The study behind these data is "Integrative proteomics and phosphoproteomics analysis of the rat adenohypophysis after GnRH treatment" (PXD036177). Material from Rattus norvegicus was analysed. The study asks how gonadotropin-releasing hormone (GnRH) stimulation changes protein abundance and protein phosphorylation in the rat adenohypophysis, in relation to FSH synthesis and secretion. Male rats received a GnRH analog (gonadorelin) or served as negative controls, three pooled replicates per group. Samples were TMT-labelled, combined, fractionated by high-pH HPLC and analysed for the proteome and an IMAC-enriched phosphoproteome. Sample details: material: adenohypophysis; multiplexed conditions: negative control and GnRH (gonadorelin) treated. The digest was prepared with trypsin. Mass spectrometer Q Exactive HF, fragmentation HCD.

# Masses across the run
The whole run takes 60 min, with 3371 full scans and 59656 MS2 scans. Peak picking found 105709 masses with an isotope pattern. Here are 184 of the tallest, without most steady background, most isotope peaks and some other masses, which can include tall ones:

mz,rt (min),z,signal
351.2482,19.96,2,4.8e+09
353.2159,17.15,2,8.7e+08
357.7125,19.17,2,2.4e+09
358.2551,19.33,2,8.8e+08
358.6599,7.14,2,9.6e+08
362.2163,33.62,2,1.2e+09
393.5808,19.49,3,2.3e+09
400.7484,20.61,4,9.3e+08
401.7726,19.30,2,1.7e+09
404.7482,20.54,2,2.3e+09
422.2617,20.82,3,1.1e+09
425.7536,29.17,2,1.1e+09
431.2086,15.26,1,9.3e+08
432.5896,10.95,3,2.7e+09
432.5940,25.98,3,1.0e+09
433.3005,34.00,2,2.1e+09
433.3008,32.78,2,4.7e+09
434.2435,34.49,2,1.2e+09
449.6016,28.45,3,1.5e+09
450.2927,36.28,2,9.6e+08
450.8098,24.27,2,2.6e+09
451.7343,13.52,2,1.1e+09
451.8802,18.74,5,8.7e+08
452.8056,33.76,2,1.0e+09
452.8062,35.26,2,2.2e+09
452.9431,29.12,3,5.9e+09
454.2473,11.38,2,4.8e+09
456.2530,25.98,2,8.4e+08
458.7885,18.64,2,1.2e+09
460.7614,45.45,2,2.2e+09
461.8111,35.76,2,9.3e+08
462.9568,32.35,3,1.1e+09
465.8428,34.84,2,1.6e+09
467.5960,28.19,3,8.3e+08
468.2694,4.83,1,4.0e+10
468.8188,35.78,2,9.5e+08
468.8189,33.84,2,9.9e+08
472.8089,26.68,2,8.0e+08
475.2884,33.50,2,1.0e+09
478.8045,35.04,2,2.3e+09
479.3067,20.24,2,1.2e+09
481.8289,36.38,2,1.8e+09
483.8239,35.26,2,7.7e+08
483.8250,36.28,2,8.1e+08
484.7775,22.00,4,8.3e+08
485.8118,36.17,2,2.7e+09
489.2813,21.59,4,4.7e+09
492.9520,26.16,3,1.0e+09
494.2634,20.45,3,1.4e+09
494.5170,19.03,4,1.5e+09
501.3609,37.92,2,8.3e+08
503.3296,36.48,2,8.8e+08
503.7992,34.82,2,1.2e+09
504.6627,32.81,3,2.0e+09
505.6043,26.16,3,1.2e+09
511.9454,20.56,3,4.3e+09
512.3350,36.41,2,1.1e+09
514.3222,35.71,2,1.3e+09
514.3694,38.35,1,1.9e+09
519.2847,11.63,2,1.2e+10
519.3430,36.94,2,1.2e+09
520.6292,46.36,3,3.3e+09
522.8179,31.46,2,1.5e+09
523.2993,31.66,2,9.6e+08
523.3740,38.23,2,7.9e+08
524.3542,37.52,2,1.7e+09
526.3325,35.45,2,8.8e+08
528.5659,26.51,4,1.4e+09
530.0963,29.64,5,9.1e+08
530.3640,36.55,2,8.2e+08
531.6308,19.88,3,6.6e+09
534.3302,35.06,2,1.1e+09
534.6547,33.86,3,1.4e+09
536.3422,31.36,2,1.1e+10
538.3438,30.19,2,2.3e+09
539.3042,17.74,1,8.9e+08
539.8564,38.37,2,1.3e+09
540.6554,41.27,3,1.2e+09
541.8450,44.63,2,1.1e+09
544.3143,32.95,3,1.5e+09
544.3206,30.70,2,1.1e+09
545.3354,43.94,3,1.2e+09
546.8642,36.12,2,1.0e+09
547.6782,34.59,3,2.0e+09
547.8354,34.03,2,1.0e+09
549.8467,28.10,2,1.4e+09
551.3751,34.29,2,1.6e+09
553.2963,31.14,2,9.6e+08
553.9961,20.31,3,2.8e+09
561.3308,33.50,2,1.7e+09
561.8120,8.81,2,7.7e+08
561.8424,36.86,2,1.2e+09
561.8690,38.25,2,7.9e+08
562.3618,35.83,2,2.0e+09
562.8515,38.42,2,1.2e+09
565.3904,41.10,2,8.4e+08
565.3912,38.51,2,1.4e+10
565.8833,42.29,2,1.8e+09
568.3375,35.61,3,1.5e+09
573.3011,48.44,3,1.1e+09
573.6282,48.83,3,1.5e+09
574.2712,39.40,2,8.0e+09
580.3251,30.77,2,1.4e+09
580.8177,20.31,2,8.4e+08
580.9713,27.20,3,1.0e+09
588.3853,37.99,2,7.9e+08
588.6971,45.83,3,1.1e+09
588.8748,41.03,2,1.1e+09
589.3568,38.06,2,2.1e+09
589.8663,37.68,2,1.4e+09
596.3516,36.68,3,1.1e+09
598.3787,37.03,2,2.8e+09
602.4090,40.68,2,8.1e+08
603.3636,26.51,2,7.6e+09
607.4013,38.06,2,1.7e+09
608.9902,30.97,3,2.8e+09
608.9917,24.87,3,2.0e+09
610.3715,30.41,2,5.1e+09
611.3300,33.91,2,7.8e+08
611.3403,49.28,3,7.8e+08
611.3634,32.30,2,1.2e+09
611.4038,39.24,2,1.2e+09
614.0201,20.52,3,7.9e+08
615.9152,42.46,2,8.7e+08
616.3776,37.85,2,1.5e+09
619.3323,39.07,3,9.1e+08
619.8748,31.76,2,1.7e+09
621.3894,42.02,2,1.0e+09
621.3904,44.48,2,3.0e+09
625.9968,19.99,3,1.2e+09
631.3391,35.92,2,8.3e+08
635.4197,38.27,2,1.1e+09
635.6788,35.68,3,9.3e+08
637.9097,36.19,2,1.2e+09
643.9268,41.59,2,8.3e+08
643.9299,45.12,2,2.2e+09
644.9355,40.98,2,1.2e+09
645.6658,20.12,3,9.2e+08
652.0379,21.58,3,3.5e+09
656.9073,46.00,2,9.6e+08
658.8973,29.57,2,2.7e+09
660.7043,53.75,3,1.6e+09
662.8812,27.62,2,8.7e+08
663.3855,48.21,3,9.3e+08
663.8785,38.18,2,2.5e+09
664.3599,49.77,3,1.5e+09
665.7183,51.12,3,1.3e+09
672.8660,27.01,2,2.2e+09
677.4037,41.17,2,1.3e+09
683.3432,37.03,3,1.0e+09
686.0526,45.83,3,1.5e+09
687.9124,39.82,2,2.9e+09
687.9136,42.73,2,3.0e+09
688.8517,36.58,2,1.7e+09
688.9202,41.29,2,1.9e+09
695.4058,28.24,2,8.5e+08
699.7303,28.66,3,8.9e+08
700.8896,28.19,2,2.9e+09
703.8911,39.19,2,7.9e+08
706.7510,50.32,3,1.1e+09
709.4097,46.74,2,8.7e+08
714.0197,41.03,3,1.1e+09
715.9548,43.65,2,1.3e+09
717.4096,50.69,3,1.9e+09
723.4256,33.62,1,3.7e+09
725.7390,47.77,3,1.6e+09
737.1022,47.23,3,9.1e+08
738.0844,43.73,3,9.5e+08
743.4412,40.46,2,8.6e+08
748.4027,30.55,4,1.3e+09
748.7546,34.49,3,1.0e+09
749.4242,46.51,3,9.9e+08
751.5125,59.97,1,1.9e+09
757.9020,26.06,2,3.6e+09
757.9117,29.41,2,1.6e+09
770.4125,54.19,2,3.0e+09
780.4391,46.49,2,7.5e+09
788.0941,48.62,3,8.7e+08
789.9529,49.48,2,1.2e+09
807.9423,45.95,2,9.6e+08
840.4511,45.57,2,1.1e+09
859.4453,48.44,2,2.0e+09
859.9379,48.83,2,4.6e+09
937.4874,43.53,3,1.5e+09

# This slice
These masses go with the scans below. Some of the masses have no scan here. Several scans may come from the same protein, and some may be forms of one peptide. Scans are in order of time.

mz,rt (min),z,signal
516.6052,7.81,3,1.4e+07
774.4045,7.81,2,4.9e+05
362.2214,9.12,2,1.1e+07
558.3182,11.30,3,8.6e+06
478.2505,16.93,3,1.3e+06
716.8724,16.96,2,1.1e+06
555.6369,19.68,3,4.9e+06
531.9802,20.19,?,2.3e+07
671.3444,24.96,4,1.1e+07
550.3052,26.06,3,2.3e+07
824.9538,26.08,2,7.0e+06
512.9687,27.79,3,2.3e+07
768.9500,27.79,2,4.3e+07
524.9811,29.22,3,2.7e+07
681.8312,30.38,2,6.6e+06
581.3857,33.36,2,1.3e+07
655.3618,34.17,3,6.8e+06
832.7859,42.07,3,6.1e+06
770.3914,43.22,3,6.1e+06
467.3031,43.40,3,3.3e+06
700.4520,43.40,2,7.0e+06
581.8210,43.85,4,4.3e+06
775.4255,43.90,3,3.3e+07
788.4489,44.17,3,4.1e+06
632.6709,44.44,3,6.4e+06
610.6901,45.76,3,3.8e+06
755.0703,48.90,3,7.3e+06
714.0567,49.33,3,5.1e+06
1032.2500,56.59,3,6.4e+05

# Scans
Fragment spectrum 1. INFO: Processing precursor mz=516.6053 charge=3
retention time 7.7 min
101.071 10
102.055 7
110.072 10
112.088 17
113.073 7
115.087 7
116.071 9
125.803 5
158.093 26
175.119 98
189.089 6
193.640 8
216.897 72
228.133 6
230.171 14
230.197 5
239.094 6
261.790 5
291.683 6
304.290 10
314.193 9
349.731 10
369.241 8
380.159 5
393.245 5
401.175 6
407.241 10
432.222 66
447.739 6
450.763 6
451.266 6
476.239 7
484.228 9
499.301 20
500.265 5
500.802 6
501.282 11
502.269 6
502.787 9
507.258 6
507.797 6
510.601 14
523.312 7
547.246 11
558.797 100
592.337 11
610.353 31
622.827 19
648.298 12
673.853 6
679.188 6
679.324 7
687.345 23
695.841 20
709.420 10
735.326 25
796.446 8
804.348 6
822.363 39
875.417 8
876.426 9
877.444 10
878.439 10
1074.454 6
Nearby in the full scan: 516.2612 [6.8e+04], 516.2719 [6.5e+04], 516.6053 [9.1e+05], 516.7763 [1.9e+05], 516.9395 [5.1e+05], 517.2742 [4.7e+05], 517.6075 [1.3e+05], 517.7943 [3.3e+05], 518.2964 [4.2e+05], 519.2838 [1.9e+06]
Top hit: [+229.1629]-RPGSVSSTDQER
Confidence in the match: 0.99
Lower-ranked matches: none in contention
Protein: Probable E3 ubiquitin-protein ligase IRF2BPL (Irf2bpl, Q5EIC4)
Fragment assignments: 558.797 [b9++], 175.119 [y1], 432.222 [y3], 822.363 [y7], 610.353 [b4-NH3], 158.093 [y1-NH3], 735.326 [y6], 687.345 [b11++], 622.827 [b10++], 112.088 [imm R-NH3], 510.601 [p-H2O+++], 230.171 [whole tag], 648.298 [y5], 501.282 [b8++], 547.246 [y4], 407.241 [b6++], 709.420 [b5-NH3], 101.071 [imm Q], 314.193 [b4++], 796.446 [b6-NH3], 193.640 [b1++], 523.312 [b3-NH3], 102.055 [imm E], 804.348 [y7-H2O], 189.089 [ST internal], 451.266 [b7++ iso1], 450.763 [b7++]

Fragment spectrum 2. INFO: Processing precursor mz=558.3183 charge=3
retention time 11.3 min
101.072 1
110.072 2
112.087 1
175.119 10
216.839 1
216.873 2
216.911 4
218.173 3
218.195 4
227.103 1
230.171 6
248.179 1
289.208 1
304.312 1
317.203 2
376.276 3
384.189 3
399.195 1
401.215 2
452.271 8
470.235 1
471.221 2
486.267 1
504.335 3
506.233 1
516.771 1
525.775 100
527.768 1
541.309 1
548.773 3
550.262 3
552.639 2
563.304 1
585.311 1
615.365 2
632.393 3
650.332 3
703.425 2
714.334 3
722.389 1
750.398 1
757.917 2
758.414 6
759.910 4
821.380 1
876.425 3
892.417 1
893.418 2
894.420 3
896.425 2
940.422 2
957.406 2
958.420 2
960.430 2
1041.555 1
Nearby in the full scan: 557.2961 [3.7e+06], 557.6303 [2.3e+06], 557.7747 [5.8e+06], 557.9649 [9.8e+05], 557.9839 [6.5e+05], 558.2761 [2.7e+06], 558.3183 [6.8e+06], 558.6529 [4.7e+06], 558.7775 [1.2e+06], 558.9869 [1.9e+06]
Top hit: [+229.1629]-GRPEETAAQQK[+229.1629]
Confidence in the match: 0.90
Lower-ranked matches: none in contention
Protein: Ladinin 1 (Lad1, G3V779)
Fragment assignments: 230.171 [whole tag], 376.276 [y1], 504.335 [y2], 632.393 [y3], 552.639 [p-NH3+++], 615.365 [y3-NH3], 703.425 [y4], 585.311 [b9++], 112.087 [imm R-NH3], 101.072 [imm Q], 1041.555 [b8]

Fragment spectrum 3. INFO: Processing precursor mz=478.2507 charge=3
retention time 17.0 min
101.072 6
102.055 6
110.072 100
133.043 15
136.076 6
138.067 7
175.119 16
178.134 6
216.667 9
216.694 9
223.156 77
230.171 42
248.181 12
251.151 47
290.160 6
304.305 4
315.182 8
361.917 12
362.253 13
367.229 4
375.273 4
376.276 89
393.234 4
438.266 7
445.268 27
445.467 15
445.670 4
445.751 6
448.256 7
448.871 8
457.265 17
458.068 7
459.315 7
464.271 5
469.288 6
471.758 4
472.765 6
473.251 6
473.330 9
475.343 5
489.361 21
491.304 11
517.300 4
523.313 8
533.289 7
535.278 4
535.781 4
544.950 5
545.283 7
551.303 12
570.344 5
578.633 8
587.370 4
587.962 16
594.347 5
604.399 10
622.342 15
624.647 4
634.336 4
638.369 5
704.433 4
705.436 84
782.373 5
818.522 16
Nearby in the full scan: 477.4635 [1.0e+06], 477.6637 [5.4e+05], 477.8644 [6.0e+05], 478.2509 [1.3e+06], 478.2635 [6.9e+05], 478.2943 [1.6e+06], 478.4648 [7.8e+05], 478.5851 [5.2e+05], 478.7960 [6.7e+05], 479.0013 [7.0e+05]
Top hit: [+229.1629]-YASAC[+57.0215]QM[+15.9949]K[+229.1629]
Confidence in the match: 0.99
Lower-ranked matches: none in contention
Protein: Cation-independent mannose-6-phosphate receptor (Igf2r, G3V824)
Fragment assignments: 376.276 [y1], 230.171 [whole tag], 133.043 [imm C(cam)], 622.342 [b4], 551.303 [b3], 523.313 [y2], 459.315 [y2-CH4SO], 533.289 [b3-H2O], 136.076 [imm Y], 101.072 [imm Q], 464.271 [b2], 782.373 [b5], 594.347 [a4], 587.370 [y3-CH4SO], 393.234 [b1]

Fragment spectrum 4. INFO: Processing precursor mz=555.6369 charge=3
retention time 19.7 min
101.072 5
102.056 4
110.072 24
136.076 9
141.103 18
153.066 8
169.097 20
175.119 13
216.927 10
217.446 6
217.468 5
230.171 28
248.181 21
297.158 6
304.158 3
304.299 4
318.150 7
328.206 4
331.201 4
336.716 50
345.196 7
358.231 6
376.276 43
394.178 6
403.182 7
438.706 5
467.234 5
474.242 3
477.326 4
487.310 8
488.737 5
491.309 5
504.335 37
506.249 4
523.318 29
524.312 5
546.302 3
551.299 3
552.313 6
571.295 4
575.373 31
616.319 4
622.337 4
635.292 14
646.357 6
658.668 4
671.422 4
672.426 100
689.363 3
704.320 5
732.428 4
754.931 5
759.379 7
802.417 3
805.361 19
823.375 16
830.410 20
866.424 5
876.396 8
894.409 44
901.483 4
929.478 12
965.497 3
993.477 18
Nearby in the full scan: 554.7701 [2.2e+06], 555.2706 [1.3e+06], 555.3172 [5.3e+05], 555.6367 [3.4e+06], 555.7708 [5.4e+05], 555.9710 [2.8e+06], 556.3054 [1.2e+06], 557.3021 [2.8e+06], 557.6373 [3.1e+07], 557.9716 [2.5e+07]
Top hit: [+229.1629]-M[+15.9949]EESTAVPAQK[+229.1629]
Confidence in the match: 0.99
Lower-ranked matches: none in contention
Protein: Presequence protease, mitochondrial (Pitrm1, A0A0G2K6D5)
Fragment assignments: 672.426 [y4], 336.716 [y4++], 894.409 [b6], 376.276 [y1], 504.335 [y2], 575.373 [y3], 230.171 [whole tag], 830.410 [b6-CH4SO], 169.097 [PA internal], 805.361 [b5-H2O], 993.477 [b7], 141.103 [PA-CO internal], 823.375 [b5], 635.292 [b3], 929.478 [b7-CH4SO], 876.396 [b6-H2O], 487.310 [y2-NH3], 297.158 [PAQ internal], 101.072 [imm Q], 704.320 [b4-H2O], 102.056 [imm E], 328.206 [y4-NH3++], 571.295 [b3-CH4SO], 506.249 [b2]

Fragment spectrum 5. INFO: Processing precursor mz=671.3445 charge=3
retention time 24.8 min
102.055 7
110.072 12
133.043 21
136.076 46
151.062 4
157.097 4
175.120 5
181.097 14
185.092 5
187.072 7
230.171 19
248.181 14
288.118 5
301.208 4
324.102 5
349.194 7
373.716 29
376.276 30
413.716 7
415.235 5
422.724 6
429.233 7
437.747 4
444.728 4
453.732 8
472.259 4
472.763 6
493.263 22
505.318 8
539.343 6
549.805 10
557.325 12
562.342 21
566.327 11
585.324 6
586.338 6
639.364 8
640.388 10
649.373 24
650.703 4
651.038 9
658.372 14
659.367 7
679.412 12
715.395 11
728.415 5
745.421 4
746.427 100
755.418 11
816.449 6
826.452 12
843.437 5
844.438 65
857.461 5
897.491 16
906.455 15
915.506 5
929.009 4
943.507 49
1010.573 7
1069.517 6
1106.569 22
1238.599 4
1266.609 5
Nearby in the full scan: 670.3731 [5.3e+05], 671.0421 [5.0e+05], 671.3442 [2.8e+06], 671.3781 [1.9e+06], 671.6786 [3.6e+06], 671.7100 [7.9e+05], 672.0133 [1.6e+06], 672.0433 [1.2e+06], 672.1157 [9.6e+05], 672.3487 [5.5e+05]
Top hit: [+229.1629]-AQGATGEVYC[+57.0215]PSGEK[+229.1629]
Confidence in the match: 0.99
Lower-ranked matches: none in contention
Protein: Probable E3 ubiquitin-protein ligase IRF2BPL (Irf2bpl, Q5EIC4)
Fragment assignments: 746.427 [y5], 844.438 [b7], 943.507 [b8], 136.076 [imm Y], 376.276 [y1], 373.716 [y5++], 649.373 [y4], 1106.569 [b9], 133.043 [imm C(cam)], 562.342 [y3], 230.171 [whole tag], 906.455 [y6], 658.372 [b5], 557.325 [b4], 715.395 [b6], 453.732 [y6++], 505.318 [y2], 187.072 [GE internal], 102.055 [imm E], 1069.517 [y7], 728.415 [y5-H2O], 324.102 [YC[+57.0215] internal], 288.118 [TGE internal], 915.506 [a8], 1266.609 [b10], 185.092 [PS internal], 444.728 [y6-H2O++], 157.097 [PS-CO internal], 1238.599 [a10], 301.208 [b1]

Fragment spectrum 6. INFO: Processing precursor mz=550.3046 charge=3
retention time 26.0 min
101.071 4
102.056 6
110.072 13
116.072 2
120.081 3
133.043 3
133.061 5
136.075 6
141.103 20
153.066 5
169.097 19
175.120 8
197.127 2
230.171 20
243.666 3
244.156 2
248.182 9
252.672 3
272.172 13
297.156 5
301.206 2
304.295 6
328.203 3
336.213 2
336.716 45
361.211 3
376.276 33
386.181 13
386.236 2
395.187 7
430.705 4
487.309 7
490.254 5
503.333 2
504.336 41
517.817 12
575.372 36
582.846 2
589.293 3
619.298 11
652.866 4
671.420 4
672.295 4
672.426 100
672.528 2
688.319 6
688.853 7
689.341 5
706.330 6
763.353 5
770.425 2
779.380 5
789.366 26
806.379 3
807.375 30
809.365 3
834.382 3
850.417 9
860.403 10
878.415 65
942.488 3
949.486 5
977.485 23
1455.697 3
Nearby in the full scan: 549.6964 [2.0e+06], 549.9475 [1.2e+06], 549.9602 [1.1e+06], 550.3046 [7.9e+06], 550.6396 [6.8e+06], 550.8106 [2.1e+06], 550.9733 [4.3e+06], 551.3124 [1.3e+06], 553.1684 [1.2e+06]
Compared with scan 4, the neutral mass is about 16.00 Da lighter. Recurring here: that scan's y1, y2, y3, y4 and y4++. Moved by the same mass: that scan's b2 to 490.254, b3 to 619.298, b5 to 807.375, b6 to 878.415, b7 to 977.485.
Top hit: [+229.1629]-MEESTAVPAQK[+229.1629]
Confidence in the match: 0.99
Lower-ranked matches: none in contention
Protein: Presequence protease, mitochondrial (Pitrm1, A0A0G2K6D5)
Fragment assignments: 672.426 [y4], 878.415 [b6], 336.716 [y4++], 504.336 [y2], 575.372 [y3], 376.276 [y1], 807.375 [b5], 789.366 [b5-H2O], 977.485 [b7], 230.171 [whole tag], 141.103 [PA-CO internal], 169.097 [PA internal], 619.298 [b3], 860.403 [b6-H2O], 850.417 [a6], 487.309 [y2-NH3], 102.056 [imm E], 706.330 [b4], 688.319 [b4-H2O], 297.156 [PAQ internal], 490.254 [b2], 779.380 [a5], 949.486 [a7], 101.071 [imm Q], 252.672 [y2++], 361.211 [b1], 328.203 [y4-NH3++], 244.156 [y2-NH3++], 197.127 [VP internal]

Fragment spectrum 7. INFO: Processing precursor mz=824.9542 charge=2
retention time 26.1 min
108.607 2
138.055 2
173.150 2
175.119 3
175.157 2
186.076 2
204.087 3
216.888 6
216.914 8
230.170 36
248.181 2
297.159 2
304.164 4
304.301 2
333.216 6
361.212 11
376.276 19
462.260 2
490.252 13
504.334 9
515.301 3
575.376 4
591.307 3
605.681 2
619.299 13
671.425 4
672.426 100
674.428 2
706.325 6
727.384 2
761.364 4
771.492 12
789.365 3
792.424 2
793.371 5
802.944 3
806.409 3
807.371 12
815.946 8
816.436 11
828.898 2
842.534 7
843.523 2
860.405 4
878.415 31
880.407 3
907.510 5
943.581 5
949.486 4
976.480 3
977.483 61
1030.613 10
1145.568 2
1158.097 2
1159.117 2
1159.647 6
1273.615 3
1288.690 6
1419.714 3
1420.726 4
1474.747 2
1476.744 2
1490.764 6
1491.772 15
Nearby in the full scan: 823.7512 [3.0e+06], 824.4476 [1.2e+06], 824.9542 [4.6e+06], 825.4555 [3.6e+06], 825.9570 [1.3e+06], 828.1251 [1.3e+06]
The same neutral mass as scan 6, at another charge and at about the same time. Shared peaks include that scan's b4, b5, b6, b7, y1, y2, y3 and y4.
Top hit: [+229.1629]-MEESTAVPAQK[+229.1629]
Confidence in the match: 0.99
Lower-ranked matches: none in contention
Protein: Presequence protease, mitochondrial (Pitrm1, A0A0G2K6D5)
Fragment assignments: 672.426 [y4], 977.483 [b7], 230.170 [whole tag], 878.415 [b6], 376.276 [y1], 490.252 [b2], 619.299 [b3], 807.371 [b5], 771.492 [y5], 816.436 [p-NH3++], 361.212 [b1], 1030.613 [y8], 504.334 [y2], 815.946 [p-H2O++], 842.534 [y6], 706.325 [b4], 1159.647 [y9], 333.216 [a1], 1288.690 [y10], 943.581 [y7], 949.486 [a7], 860.405 [b6-H2O], 575.376 [y3], 789.365 [b5-H2O], 1273.615 [b10], 591.307 [a3], 1145.568 [b9], 462.260 [a2]

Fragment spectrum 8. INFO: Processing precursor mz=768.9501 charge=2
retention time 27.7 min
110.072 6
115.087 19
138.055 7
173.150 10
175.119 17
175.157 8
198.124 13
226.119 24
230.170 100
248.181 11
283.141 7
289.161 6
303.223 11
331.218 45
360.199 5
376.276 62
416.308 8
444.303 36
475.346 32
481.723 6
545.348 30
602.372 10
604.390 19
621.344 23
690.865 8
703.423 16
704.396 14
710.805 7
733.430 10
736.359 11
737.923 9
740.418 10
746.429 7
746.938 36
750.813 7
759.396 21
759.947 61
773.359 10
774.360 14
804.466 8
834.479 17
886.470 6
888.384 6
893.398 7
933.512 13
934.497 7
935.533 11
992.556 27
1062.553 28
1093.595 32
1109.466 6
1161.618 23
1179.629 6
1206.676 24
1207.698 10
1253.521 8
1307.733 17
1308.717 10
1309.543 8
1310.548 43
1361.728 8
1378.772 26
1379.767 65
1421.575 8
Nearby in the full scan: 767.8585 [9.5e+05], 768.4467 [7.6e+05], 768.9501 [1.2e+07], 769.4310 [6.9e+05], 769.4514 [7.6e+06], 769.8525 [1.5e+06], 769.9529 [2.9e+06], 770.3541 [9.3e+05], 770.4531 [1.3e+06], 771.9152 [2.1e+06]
Top hit: [+229.1629]-TLTGTTEEVK[+229.1629]
Confidence in the match: 0.99
Lower-ranked matches: none in contention
Protein: a variant or close relative of Collagen alpha-3(VI) chain (Col6a3, A0A8I6AHL9)
Fragment assignments: 230.170 [whole tag], 376.276 [y1], 759.947 [p-H2O++], 331.218 [b1], 444.303 [b2], 475.346 [y2], 1093.595 [y8], 545.348 [b3], 1062.553 [b8], 992.556 [y7], 1206.676 [y9], 1161.618 [b9], 604.390 [y3], 834.479 [y5], 703.423 [b5], 933.512 [b7], 935.533 [y6], 303.223 [a1], 733.430 [y4], 602.372 [b4], 804.466 [b6], 416.308 [a2]

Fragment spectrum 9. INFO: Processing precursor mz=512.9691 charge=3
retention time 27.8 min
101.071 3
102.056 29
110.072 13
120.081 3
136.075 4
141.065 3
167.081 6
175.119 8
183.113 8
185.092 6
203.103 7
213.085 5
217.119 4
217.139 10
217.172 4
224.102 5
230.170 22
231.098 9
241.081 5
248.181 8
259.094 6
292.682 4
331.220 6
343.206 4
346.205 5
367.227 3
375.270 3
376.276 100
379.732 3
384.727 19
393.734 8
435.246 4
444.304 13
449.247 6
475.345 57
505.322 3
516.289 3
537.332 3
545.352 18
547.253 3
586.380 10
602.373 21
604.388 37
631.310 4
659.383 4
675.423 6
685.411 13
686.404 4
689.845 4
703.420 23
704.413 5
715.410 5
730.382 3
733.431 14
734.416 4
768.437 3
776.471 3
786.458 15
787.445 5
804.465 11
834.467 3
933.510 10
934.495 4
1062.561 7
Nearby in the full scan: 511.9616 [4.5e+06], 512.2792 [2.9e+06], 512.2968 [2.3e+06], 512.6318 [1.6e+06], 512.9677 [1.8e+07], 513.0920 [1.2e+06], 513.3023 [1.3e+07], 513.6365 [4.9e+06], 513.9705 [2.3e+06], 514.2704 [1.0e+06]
The same neutral mass as scan 8, in a different charge state and at about the same time. The peaks in common include scan 8's b5, b6, b7, b8, y1, y2, y3 and y4.
Top hit: [+229.1629]-TLTGTTEEVK[+229.1629]
Confidence in the match: 0.99
Lower-ranked matches: none in contention
Protein: a variant or close relative of Collagen alpha-3(VI) chain (Col6a3, A0A8I6AHL9)
Fragment assignments: 376.276 [y1], 475.345 [y2], 604.388 [y3], 102.056 [imm E], 703.420 [b5], 230.170 [whole tag], 602.373 [b4], 545.352 [b3], 786.458 [b6-H2O], 733.431 [y4], 685.411 [b5-H2O], 444.304 [b2], 804.465 [b6], 586.380 [y3-H2O], 933.510 [b7], 231.098 [TE internal], 1062.561 [b8], 203.103 [TT internal], 675.423 [a5], 259.094 [EE internal], 331.220 [b1], 185.092 [TT-H2O internal], 241.081 [EE-H2O internal], 213.085 [TE-H2O internal], 776.471 [a6]

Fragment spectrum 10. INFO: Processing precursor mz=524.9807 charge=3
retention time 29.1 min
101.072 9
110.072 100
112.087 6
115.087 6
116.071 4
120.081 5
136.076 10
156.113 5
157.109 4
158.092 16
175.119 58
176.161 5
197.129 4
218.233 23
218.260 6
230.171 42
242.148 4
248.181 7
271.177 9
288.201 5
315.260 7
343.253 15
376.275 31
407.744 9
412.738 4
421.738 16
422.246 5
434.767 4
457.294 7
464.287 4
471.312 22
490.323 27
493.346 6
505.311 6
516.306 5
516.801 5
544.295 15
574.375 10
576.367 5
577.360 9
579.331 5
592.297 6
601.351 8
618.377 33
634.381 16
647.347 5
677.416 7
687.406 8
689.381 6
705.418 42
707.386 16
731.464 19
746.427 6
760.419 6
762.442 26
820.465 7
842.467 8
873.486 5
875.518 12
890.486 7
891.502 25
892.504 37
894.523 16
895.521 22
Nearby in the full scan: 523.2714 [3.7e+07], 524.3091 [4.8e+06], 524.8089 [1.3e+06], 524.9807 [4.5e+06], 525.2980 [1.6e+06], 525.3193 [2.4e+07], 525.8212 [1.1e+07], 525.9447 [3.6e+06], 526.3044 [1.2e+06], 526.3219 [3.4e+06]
Top hit: [+229.1629]-IFSQHLQNK[+229.1629]
Confidence in the match: 0.99
Lower-ranked matches: none in contention
Protein: Presequence protease, mitochondrial (Pitrm1, A0A0G2K6D5)
Fragment assignments: 110.072 [imm H], 230.171 [whole tag], 705.418 [b4], 618.377 [y3], 376.275 [y1], 490.323 [b2], 731.464 [y4], 421.738 [b5++], 343.253 [b1], 577.360 [b3], 101.072 [imm Q], 842.467 [b5], 687.406 [b4-H2O], 601.351 [y3-NH3], 677.416 [a4], 315.260 [a1], 120.081 [imm F], 434.767 [y5++], 412.738 [b5-H2O++]

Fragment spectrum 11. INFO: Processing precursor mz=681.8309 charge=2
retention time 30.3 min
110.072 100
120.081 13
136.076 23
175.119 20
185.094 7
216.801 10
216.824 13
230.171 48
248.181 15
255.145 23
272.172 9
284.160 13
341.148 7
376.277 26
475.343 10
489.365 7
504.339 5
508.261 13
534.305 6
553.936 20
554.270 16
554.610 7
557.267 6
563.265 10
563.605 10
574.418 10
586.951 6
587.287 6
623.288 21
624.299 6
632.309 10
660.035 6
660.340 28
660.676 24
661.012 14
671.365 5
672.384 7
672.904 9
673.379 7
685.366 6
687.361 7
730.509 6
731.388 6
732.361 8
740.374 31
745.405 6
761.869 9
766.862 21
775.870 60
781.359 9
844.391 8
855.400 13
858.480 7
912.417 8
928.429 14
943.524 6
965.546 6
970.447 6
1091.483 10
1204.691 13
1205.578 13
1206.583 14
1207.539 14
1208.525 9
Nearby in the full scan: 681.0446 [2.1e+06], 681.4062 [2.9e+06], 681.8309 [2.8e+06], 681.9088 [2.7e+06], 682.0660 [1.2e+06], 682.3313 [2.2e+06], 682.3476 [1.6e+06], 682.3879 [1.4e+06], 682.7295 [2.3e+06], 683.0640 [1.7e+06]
Top hit: [+229.1629]-YDDGTFYPR
Confidence in the match: 0.99
Lower-ranked matches: none in contention
Protein: Phosphatidylinositol-3,4,5-trisphosphate-dependent Rac exchange factor 2 (Prex2, A0ABK0L6V7)
Fragment assignments: 230.171 [whole tag], 740.374 [y6], 136.076 [imm Y], 255.145 [y2-NH3], 623.288 [b3], 175.119 [y1], 928.429 [b6], 508.261 [b2], 855.400 [y7], 120.081 [imm F], 1091.483 [b7], 781.359 [b5], 272.172 [y2]

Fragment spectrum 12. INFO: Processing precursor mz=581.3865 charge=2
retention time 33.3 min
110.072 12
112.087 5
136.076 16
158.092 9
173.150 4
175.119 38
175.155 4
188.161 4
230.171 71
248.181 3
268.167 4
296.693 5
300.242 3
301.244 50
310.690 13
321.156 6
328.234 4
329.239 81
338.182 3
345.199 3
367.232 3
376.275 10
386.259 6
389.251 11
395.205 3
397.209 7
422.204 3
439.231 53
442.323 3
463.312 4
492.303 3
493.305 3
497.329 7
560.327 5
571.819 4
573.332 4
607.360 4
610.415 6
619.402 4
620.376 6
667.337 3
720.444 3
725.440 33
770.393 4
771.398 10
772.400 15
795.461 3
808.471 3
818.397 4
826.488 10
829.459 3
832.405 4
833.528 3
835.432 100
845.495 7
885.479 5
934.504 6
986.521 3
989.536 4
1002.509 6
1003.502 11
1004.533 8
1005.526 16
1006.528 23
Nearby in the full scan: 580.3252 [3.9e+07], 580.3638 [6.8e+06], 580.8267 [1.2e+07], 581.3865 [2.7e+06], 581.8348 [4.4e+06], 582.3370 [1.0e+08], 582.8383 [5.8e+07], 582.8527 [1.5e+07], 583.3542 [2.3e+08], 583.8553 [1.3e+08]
Top hit: [+229.1629]-VLISSGK[+229.1629]
Confidence in the match: 0.75
Lower-ranked matches: [+229.1629]-VLLSSGK[+229.1629] (prob. 0.20)
Leucine and isoleucine cannot be told apart here.
Protein: Collagen alpha-3(VI) chain (Col6a3, A0A8I6AHL9)
Fragment assignments, taking the likeliest candidate: 329.239 [b1], 230.171 [whole tag], 301.244 [a1], 376.275 [y1], 607.360 [y4], 442.323 [b2], 833.528 [y6], 720.444 [y5]

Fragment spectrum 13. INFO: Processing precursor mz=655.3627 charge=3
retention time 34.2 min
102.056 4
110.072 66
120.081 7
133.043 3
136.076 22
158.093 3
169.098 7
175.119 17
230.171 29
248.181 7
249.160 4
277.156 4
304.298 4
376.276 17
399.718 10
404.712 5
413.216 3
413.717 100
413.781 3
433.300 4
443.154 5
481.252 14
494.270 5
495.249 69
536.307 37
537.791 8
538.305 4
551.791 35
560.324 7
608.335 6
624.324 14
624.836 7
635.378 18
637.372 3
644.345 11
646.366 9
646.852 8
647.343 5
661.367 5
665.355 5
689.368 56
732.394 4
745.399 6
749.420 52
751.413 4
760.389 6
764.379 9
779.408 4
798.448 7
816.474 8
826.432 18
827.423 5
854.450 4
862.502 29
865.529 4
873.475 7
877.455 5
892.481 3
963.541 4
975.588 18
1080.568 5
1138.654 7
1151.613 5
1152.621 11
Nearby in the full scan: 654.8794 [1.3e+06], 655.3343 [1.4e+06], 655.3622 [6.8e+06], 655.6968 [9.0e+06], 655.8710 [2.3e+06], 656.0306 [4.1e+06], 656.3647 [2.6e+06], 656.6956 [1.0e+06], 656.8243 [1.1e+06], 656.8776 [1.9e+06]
Top hit: [+229.1629]-TGATEHYLINVC[+57.0215]K[+229.1629]
Confidence in the match: 0.99
Lower-ranked matches: none in contention
Protein: Cation-independent mannose-6-phosphate receptor (Igf2r, G3V824)
Fragment assignments: 413.717 [b6++], 495.249 [b7++], 110.072 [imm H], 689.368 [b5], 749.420 [y4], 536.307 [y2], 551.791 [b8++], 862.502 [y5], 230.171 [whole tag], 136.076 [imm Y], 975.588 [y6], 826.432 [b6], 635.378 [y3], 376.276 [y1], 1138.654 [y7], 560.324 [b4], 608.335 [b9++], 404.712 [b6-H2O++], 665.355 [b10++], 732.394 [y4-NH3], 102.056 [imm E], 277.156 [YL internal], 249.160 [YL-CO internal], 133.043 [imm C(cam)]

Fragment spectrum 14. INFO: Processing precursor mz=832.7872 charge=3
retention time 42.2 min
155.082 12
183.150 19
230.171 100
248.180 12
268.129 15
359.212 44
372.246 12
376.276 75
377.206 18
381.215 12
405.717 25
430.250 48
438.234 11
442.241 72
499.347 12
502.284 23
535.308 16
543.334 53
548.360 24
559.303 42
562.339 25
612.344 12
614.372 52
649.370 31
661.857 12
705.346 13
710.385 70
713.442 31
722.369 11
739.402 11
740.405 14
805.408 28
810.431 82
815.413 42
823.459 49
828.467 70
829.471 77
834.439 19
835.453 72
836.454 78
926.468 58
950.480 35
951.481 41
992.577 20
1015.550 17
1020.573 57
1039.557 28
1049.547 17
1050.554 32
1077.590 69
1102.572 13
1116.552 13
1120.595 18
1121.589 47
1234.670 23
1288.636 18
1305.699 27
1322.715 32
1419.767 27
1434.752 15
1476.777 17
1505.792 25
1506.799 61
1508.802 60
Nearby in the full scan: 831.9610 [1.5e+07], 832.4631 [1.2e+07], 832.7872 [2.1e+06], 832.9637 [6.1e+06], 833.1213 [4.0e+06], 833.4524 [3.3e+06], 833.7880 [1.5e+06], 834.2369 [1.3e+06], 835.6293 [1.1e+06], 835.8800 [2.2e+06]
Top hit: [+229.1629]-GSQGPPGPIGPP[+15.9949]GLIGEQGIP[+15.9949]GPR
Confidence in the match: 0.35
Lower-ranked matches: something unlisted (prob. 0.65)
Protein: Collagen alpha-3(VI) chain (Col6a3, A0A8I6AHL9), if the peptide is right
Fragment assignments: 230.171 [whole tag], 810.431 [b7], 442.241 [y4], 835.453 [y17-NH3++], 710.385 [y14++], 1077.590 [b10], 926.468 [y9], 1020.573 [b9], 559.303 [b4], 1322.715 [y13], 1039.557 [y10], 1419.767 [y14], 1305.699 [y13-NH3], 502.284 [b3], 992.577 [a9], 1476.777 [y15], 268.129 [GPP[+15.9949] internal], 740.405 [y7], 661.857 [y13++], 381.215 [IGPP[+15.9949] internal], 612.344 [y6]

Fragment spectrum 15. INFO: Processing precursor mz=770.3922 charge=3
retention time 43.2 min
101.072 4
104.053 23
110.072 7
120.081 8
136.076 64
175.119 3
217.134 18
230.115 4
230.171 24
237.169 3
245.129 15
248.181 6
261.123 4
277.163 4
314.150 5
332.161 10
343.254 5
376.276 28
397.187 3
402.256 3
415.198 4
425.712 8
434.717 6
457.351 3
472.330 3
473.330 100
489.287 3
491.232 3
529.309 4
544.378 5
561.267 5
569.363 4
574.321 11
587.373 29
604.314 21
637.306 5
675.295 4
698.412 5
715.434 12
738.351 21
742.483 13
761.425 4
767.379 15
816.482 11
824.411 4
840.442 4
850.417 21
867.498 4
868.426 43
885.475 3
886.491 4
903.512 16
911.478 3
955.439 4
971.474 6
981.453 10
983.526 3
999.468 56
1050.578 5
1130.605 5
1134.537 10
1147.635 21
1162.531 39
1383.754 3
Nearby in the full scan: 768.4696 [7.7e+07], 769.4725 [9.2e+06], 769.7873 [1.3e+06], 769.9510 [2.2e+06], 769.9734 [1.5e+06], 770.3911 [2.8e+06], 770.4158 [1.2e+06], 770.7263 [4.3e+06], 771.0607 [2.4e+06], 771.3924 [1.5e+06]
Top hit: [+229.1629]-TASDYTMYPFSTQNPK[+229.1629]
Confidence in the match: 0.99
Lower-ranked matches: none in contention
Protein: Presequence protease, mitochondrial (Pitrm1, A0A0G2K6D5)
Fragment assignments: 473.330 [y2], 136.076 [imm Y], 999.468 [b7], 868.426 [b6], 1162.531 [b8], 587.373 [y3], 376.276 [y1], 230.171 [whole tag], 104.053 [imm M], 850.417 [b6-H2O], 604.314 [b4], 1147.635 [y8], 217.134 [PF-CO internal], 903.512 [y6], 767.379 [b5], 245.129 [PF internal], 715.434 [y4], 574.321 [y8++], 816.482 [y5], 332.161 [PFS internal], 1134.537 [a8], 981.453 [b7-H2O], 120.081 [imm F], 971.474 [a7], 561.267 [PFSTQ internal], 314.150 [PFS-H2O internal], 698.412 [y4-NH3], 1050.578 [y7], 1130.605 [y8-NH3], 886.491 [y6-NH3], 101.072 [imm Q], 261.123 [YP internal], 230.115 [TQ internal], 569.363 [y3-H2O], 237.169 [y2++], 489.287 [b3], 402.256 [b2]

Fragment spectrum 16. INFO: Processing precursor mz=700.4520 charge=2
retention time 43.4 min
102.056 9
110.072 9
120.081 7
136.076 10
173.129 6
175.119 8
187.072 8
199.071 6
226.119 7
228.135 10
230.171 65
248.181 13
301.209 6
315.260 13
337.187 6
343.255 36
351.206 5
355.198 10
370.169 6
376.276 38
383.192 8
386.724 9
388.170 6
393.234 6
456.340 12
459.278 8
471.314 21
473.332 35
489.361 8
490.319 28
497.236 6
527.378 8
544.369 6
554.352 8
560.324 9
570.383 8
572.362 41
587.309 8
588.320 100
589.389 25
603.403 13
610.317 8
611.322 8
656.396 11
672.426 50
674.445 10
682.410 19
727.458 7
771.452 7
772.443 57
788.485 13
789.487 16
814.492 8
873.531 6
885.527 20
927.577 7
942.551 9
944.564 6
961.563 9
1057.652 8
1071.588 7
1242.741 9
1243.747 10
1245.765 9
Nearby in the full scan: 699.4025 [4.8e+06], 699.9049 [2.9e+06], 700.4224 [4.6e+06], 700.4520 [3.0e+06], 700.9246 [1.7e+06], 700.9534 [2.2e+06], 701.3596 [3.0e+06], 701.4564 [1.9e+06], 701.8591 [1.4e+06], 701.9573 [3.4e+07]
Top hit: [+229.1629]-ILAAESLPK[+229.1629]
Confidence in the match: 0.99
Lower-ranked matches: none in contention
Protein: Collagen alpha-3(VI) chain (Col6a3, A0A8I6AHL9)
Fragment assignments: 230.171 [whole tag], 376.276 [y1], 343.255 [b1], 473.332 [y2], 315.260 [a1], 456.340 [b2], 102.056 [imm E], 527.378 [b3], 814.492 [b6], 1057.652 [y8], 727.458 [b5], 927.577 [b7], 944.564 [y7], 393.234 [y5-NH3++], 873.531 [y6]

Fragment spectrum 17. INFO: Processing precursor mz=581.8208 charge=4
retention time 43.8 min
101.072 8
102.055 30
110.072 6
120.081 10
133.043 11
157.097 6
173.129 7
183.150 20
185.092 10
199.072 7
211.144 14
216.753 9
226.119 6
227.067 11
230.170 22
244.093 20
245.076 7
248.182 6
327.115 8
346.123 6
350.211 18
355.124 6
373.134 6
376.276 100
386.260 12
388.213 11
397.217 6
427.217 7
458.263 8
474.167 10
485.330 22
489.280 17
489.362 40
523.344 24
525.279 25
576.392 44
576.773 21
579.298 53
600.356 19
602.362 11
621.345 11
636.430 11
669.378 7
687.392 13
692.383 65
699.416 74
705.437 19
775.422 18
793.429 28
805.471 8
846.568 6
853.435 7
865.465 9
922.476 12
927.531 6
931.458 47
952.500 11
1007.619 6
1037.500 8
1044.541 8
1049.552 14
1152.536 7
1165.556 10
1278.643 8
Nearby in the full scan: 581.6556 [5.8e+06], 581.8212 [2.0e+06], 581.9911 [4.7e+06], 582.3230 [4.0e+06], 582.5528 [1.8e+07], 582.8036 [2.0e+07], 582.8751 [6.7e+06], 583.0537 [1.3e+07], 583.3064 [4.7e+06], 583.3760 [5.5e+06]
Top hit: [+229.1629]-LEHEDPSDPQTPLIFK[+229.1629]
Confidence in the match: 0.90
Lower-ranked matches: none in contention
Protein: Presequence protease, mitochondrial (Pitrm1, A0A0G2K6D5)
Fragment assignments: 376.276 [y1], 102.055 [imm E], 523.344 [y2], 230.170 [whole tag], 576.773 [b8++], 775.422 [p+++], 636.430 [y3], 120.081 [imm F], 101.072 [imm Q], 853.435 [b5], 427.217 [b5++], 1152.536 [b8], 110.072 [imm H], 846.568 [y5]
Likely also present: [+229.1629]-YADLTEDQLPSC[+57.0215]ESLK[+229.1629], 4+, precursor 582.55. Ions: 489.362 [y2], 576.392 [y3], 579.298 [b3], 692.383 [b4], 705.437 [y4], 793.429 [b5], 865.465 [y5], 922.476 [b6], 952.500 [y6], 1037.500 [b7], 1049.552 [y7], 1165.556 [b8], 1278.643 [b9]

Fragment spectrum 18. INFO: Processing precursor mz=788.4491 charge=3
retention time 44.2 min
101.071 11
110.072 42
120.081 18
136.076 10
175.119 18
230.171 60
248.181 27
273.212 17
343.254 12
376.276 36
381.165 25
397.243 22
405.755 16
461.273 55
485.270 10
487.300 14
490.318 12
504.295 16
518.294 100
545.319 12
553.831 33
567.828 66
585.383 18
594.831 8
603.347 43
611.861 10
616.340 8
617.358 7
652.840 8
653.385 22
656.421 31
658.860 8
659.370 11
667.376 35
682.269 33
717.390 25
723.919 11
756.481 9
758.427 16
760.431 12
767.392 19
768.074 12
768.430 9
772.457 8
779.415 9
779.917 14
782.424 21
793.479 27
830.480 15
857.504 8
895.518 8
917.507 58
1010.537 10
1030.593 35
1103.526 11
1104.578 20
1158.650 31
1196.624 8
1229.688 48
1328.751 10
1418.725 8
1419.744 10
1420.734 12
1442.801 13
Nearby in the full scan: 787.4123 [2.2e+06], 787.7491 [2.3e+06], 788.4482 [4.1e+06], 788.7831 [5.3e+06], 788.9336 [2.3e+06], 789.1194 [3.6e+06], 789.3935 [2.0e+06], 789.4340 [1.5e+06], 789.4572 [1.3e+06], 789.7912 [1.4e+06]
Top hit: [+229.1629]-ILEAHQNVAQLSLTEAQLR
Confidence in the match: 0.99
Lower-ranked matches: none in contention
Protein: FERM domain containing kindlin 3 (Fermt3, B2GVB9)
Fragment assignments: 518.294 [b7++], 567.828 [b8++], 230.171 [whole tag], 917.507 [y8], 461.273 [b6++], 1229.688 [y11], 603.347 [b9++], 110.072 [imm H], 1030.593 [y9], 667.376 [b10++], 656.421 [b4], 1158.650 [y10], 793.479 [b5], 717.390 [y6], 397.243 [b5++], 585.383 [b3], 175.119 [y1], 758.427 [b12-H2O++], 830.480 [y7], 487.300 [y4], 1442.801 [y13], 343.254 [b1], 723.919 [b11++], 101.071 [imm Q], 1328.751 [y12], 658.860 [b10-NH3++], 616.340 [y5], 594.831 [b9-NH3++]

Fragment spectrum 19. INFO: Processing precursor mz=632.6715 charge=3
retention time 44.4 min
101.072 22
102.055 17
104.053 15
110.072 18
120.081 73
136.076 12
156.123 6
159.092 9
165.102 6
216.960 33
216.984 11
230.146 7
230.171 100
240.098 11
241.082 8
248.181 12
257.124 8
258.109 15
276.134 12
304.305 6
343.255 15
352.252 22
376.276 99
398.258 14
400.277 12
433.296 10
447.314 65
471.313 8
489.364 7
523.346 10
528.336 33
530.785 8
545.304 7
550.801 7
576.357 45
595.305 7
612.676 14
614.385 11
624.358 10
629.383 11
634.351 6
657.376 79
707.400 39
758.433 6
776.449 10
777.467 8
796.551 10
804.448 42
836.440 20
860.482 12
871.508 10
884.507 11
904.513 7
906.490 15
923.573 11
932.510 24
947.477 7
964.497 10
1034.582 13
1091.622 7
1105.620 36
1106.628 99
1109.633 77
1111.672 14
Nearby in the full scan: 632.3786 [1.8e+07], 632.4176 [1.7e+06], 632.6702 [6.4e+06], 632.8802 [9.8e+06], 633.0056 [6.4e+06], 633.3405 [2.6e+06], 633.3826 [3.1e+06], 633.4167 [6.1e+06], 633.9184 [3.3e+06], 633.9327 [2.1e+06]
Top hit: [+229.1629]-GLQEFQQEMEAK[+229.1629]
Confidence in the match: 0.98
Lower-ranked matches: none in contention
Protein: Phosphatidylinositol-3,4,5-trisphosphate-dependent Rac exchange factor 2 (Prex2, A0ABK0L6V7)
Fragment assignments: 230.171 [whole tag], 376.276 [y1], 657.376 [b4], 120.081 [imm F], 447.314 [y2], 576.357 [y3], 804.448 [b5], 707.400 [y4], 528.336 [b3], 932.510 [b6], 101.072 [imm Q], 836.440 [y5], 102.055 [imm E], 104.053 [imm M], 258.109 [QE internal], 400.277 [b2], 276.134 [FQ internal], 629.383 [a4], 240.098 [QE-H2O internal], 964.497 [y6], 776.449 [a5], 257.124 [QQ internal], 904.513 [a6], 947.477 [y6-NH3]

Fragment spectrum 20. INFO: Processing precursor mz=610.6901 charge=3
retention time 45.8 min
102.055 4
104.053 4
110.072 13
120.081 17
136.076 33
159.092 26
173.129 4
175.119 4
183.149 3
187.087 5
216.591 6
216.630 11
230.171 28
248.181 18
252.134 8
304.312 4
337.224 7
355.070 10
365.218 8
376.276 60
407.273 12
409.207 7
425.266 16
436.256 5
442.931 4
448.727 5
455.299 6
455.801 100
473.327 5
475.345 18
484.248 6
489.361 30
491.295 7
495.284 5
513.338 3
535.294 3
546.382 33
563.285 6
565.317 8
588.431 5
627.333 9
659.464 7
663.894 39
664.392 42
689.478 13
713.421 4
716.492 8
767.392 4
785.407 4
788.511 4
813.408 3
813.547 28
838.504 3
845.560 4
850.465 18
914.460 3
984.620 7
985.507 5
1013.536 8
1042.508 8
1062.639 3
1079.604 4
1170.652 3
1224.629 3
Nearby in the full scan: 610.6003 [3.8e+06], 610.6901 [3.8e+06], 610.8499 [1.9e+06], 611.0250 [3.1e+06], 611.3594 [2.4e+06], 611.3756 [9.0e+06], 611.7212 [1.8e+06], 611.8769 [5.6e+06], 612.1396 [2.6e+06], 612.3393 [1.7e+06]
Top hit: [+229.1629]-DGPQWTAGVTVLK[+229.1629]
Confidence in the match: 0.99
Lower-ranked matches: none in contention
Protein: Cation-independent mannose-6-phosphate receptor (Igf2r, G3V824)
Fragment assignments: 376.276 [y1], 489.361 [y2], 230.171 [whole tag], 159.092 [imm W], 689.478 [y4], 627.333 [b4], 1042.508 [b8], 588.431 [y3], 985.507 [b7], 845.560 [y6], 1224.629 [b10-H2O], 813.408 [b5], 914.460 [b6]

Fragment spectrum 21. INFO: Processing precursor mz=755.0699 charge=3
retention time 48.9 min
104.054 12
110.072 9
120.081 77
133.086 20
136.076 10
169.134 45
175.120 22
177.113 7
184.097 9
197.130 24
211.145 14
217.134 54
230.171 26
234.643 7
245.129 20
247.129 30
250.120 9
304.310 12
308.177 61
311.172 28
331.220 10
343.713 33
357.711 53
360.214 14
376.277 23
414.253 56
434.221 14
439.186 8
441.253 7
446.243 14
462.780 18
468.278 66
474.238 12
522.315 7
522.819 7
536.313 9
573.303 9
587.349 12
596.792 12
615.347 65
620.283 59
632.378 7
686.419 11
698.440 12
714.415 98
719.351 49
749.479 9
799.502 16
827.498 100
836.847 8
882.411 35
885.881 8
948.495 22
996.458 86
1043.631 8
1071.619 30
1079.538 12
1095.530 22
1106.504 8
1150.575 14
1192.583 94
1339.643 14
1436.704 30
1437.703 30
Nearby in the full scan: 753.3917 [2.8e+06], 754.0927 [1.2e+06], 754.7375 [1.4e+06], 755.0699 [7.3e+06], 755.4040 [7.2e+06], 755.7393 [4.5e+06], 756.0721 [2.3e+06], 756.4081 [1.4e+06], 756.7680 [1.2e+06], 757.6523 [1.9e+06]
Top hit: [+229.1629]-THFVLPFPVNYVGEC[+57.0215]VR
Confidence in the match: 0.99
Lower-ranked matches: none in contention
Protein: Presequence protease, mitochondrial (Pitrm1, A0A0G2K6D5)
Fragment assignments: 827.498 [b5], 714.415 [b4], 1192.583 [y10], 996.458 [y8], 120.081 [imm F], 468.278 [b2], 615.347 [b3], 308.177 [b3++], 620.283 [y5], 414.253 [b5++], 217.134 [PF-CO internal], 357.711 [b4++], 719.351 [y6], 169.134 [PV-CO internal], 882.411 [y7], 1437.703 [y12 iso1], 1436.704 [y12], 1071.619 [b7], 311.172 [PVN internal], 230.171 [whole tag], 197.130 [PV internal], 1095.530 [y9], 175.120 [y1], 245.129 [PF internal], 462.780 [b6++], 799.502 [a5], 1339.643 [y11], 211.145 [LP internal], 434.221 [y3], 596.792 [y10++], 587.349 [a3], 474.238 [PVNY internal], 686.419 [a4], 136.076 [imm Y], 331.220 [b1], 110.072 [imm H], 536.313 [b7++], 573.303 [PVNYV internal], 1043.631 [a7], 441.253 [PFPV internal], 234.643 [b2++]

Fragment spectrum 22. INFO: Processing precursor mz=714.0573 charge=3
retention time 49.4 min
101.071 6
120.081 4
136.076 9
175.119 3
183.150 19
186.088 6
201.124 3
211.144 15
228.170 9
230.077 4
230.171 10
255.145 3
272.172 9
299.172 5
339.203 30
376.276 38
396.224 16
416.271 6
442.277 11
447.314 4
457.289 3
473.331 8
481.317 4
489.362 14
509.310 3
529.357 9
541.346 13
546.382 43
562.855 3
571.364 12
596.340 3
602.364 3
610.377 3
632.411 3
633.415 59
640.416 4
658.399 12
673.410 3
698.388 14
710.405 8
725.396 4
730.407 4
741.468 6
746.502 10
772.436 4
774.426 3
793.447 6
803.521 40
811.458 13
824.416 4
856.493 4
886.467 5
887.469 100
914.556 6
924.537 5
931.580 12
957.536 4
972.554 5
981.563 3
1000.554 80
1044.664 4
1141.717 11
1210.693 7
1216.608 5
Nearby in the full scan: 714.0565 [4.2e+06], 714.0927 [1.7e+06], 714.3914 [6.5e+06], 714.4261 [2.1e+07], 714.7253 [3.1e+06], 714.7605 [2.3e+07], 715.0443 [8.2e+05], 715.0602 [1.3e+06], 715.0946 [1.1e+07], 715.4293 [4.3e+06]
Top hit: [+229.1629]-FIGYTLGSDTDTVVGLPR
Confidence in the match: 0.90
Lower-ranked matches: none in contention
Protein: Striatin-interacting protein 1 (Strip1, G3V8E2)
Fragment assignments: 811.458 [b5], 541.346 [y5], 442.277 [y4], 230.171 [whole tag], 136.076 [imm Y], 272.172 [y2], 710.405 [b4], 793.447 [b5-H2O], 741.468 [y7], 924.537 [b6], 1216.608 [y12], 640.416 [y6], 856.493 [y8], 957.536 [y9], 120.081 [imm F], 175.119 [y1], 255.145 [y2-NH3], 981.563 [b7]

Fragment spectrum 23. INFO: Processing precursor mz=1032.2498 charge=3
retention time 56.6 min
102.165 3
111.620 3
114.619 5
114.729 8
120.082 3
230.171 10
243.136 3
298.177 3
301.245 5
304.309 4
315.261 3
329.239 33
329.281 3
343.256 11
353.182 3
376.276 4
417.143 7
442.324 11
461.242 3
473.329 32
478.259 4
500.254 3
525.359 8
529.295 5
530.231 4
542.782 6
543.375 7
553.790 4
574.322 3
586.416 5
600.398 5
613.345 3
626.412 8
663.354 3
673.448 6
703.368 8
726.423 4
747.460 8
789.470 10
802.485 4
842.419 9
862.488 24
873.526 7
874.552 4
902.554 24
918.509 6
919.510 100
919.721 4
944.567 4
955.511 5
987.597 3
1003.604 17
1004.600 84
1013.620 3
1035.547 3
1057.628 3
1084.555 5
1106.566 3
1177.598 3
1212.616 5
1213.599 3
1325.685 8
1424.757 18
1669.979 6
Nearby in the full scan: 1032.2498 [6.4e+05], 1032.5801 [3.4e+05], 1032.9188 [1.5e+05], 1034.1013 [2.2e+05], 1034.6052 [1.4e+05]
Top hit: [+229.1629]-NANPSELEQIVPSPAFILAAESLPK[+229.1629] at M+1
Confidence in the match: 0.99
Lower-ranked matches: none in contention
Protein: Collagen alpha-3(VI) chain (Col6a3, A0A8I6AHL9)
Fragment assignments: 473.329 [y2], 1424.757 [b11], 230.171 [whole tag], 842.419 [b6], 1325.685 [b10], 873.526 [y6], 1669.979 [y14], 673.448 [y4], 1212.616 [b9], 529.295 [b3], 586.416 [y3], 955.511 [b7], 1084.555 [b8], 376.276 [y1], 802.485 [y5], 944.567 [y7], 120.082 [imm F], 353.182 [PSPA internal], 500.254 [PSPAF internal], 298.177 [SLP internal], 1057.628 [y8]

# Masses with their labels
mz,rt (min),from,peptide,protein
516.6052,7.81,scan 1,[+229.1629]-RPGSVSSTDQER,Irf2bpl
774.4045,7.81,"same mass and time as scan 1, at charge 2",[+229.1629]-RPGSVSSTDQER,Irf2bpl
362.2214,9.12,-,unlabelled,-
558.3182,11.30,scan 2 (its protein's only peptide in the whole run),[+229.1629]-GRPEETAAQQK[+229.1629],Lad1 (rests on one peptide)
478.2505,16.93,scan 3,[+229.1629]-YASAC[+57.0215]QM[+15.9949]K[+229.1629],Igf2r
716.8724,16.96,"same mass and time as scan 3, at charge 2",[+229.1629]-YASAC[+57.0215]QM[+15.9949]K[+229.1629],Igf2r
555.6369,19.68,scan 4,[+229.1629]-M[+15.9949]EESTAVPAQK[+229.1629],Pitrm1
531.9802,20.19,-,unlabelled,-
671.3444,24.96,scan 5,[+229.1629]-AQGATGEVYC[+57.0215]PSGEK[+229.1629],Irf2bpl
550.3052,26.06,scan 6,[+229.1629]-MEESTAVPAQK[+229.1629],Pitrm1
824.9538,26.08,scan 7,[+229.1629]-MEESTAVPAQK[+229.1629],Pitrm1
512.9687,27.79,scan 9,[+229.1629]-TLTGTTEEVK[+229.1629],a variant or close relative of Col6a3
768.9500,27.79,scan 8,[+229.1629]-TLTGTTEEVK[+229.1629],a variant or close relative of Col6a3
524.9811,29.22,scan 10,[+229.1629]-IFSQHLQNK[+229.1629],Pitrm1
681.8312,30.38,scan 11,[+229.1629]-YDDGTFYPR,Prex2
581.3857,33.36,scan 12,[+229.1629]-VLISSGK[+229.1629] (I or L uncertain),Col6a3
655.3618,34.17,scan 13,[+229.1629]-TGATEHYLINVC[+57.0215]K[+229.1629],Igf2r
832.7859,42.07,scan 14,[+229.1629]-GSQGPPGPIGPP[+15.9949]GLIGEQGIP[+15.9949]GPR (only a guess),"Col6a3, if the peptide is right"
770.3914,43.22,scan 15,[+229.1629]-TASDYTMYPFSTQNPK[+229.1629],Pitrm1
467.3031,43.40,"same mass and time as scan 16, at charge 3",[+229.1629]-ILAAESLPK[+229.1629],Col6a3
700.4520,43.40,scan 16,[+229.1629]-ILAAESLPK[+229.1629],Col6a3
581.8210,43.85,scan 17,[+229.1629]-LEHEDPSDPQTPLIFK[+229.1629],Pitrm1
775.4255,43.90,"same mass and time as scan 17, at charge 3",[+229.1629]-LEHEDPSDPQTPLIFK[+229.1629],Pitrm1
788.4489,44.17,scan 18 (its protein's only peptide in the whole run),[+229.1629]-ILEAHQNVAQLSLTEAQLR,Fermt3 (rests on one peptide)
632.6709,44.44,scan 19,[+229.1629]-GLQEFQQEMEAK[+229.1629],Prex2
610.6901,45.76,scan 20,[+229.1629]-DGPQWTAGVTVLK[+229.1629],Igf2r
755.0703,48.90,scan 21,[+229.1629]-THFVLPFPVNYVGEC[+57.0215]VR,Pitrm1
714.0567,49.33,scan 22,[+229.1629]-FIGYTLGSDTDTVVGLPR,Strip1
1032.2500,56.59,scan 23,[+229.1629]-NANPSELEQIVPSPAFILAAESLPK[+229.1629] at M+1,Col6a3

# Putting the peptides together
- Scans 1 and 5: 2 peptides of Probable E3 ubiquitin-protein ligase IRF2BPL (Irf2bpl, Q5EIC4). These scans cover residues 318-329 and 736-750 of its 783 residues.
- Scans 3, 13 and 20: 3 peptides of Cation-independent mannose-6-phosphate receptor (Igf2r, G3V824). These scans cover residues 818-825, 1388-1400 and 1433-1445 of its 2481 residues.
- Scans 4, 6, 7, 10, 15, 17 and 21: 5 peptides of Presequence protease, mitochondrial (Pitrm1, A0A0G2K6D5). These scans cover residues 138-153, 183-198, 215-223, 290-300 and 853-869 of its 1035 residues.
- Scans 8, 9, 12, 16 and 23: 4 peptides of Collagen alpha-3(VI) chain (Col6a3, A0A8I6AHL9) or of its close relatives. Scan 14 may belong here too.
- Scans 11 and 19: 2 peptides of Phosphatidylinositol-3,4,5-trisphosphate-dependent Rac exchange factor 2 (Prex2, A0ABK0L6V7). These scans cover residues 456-464 and 1188-1199 of its 1598 residues.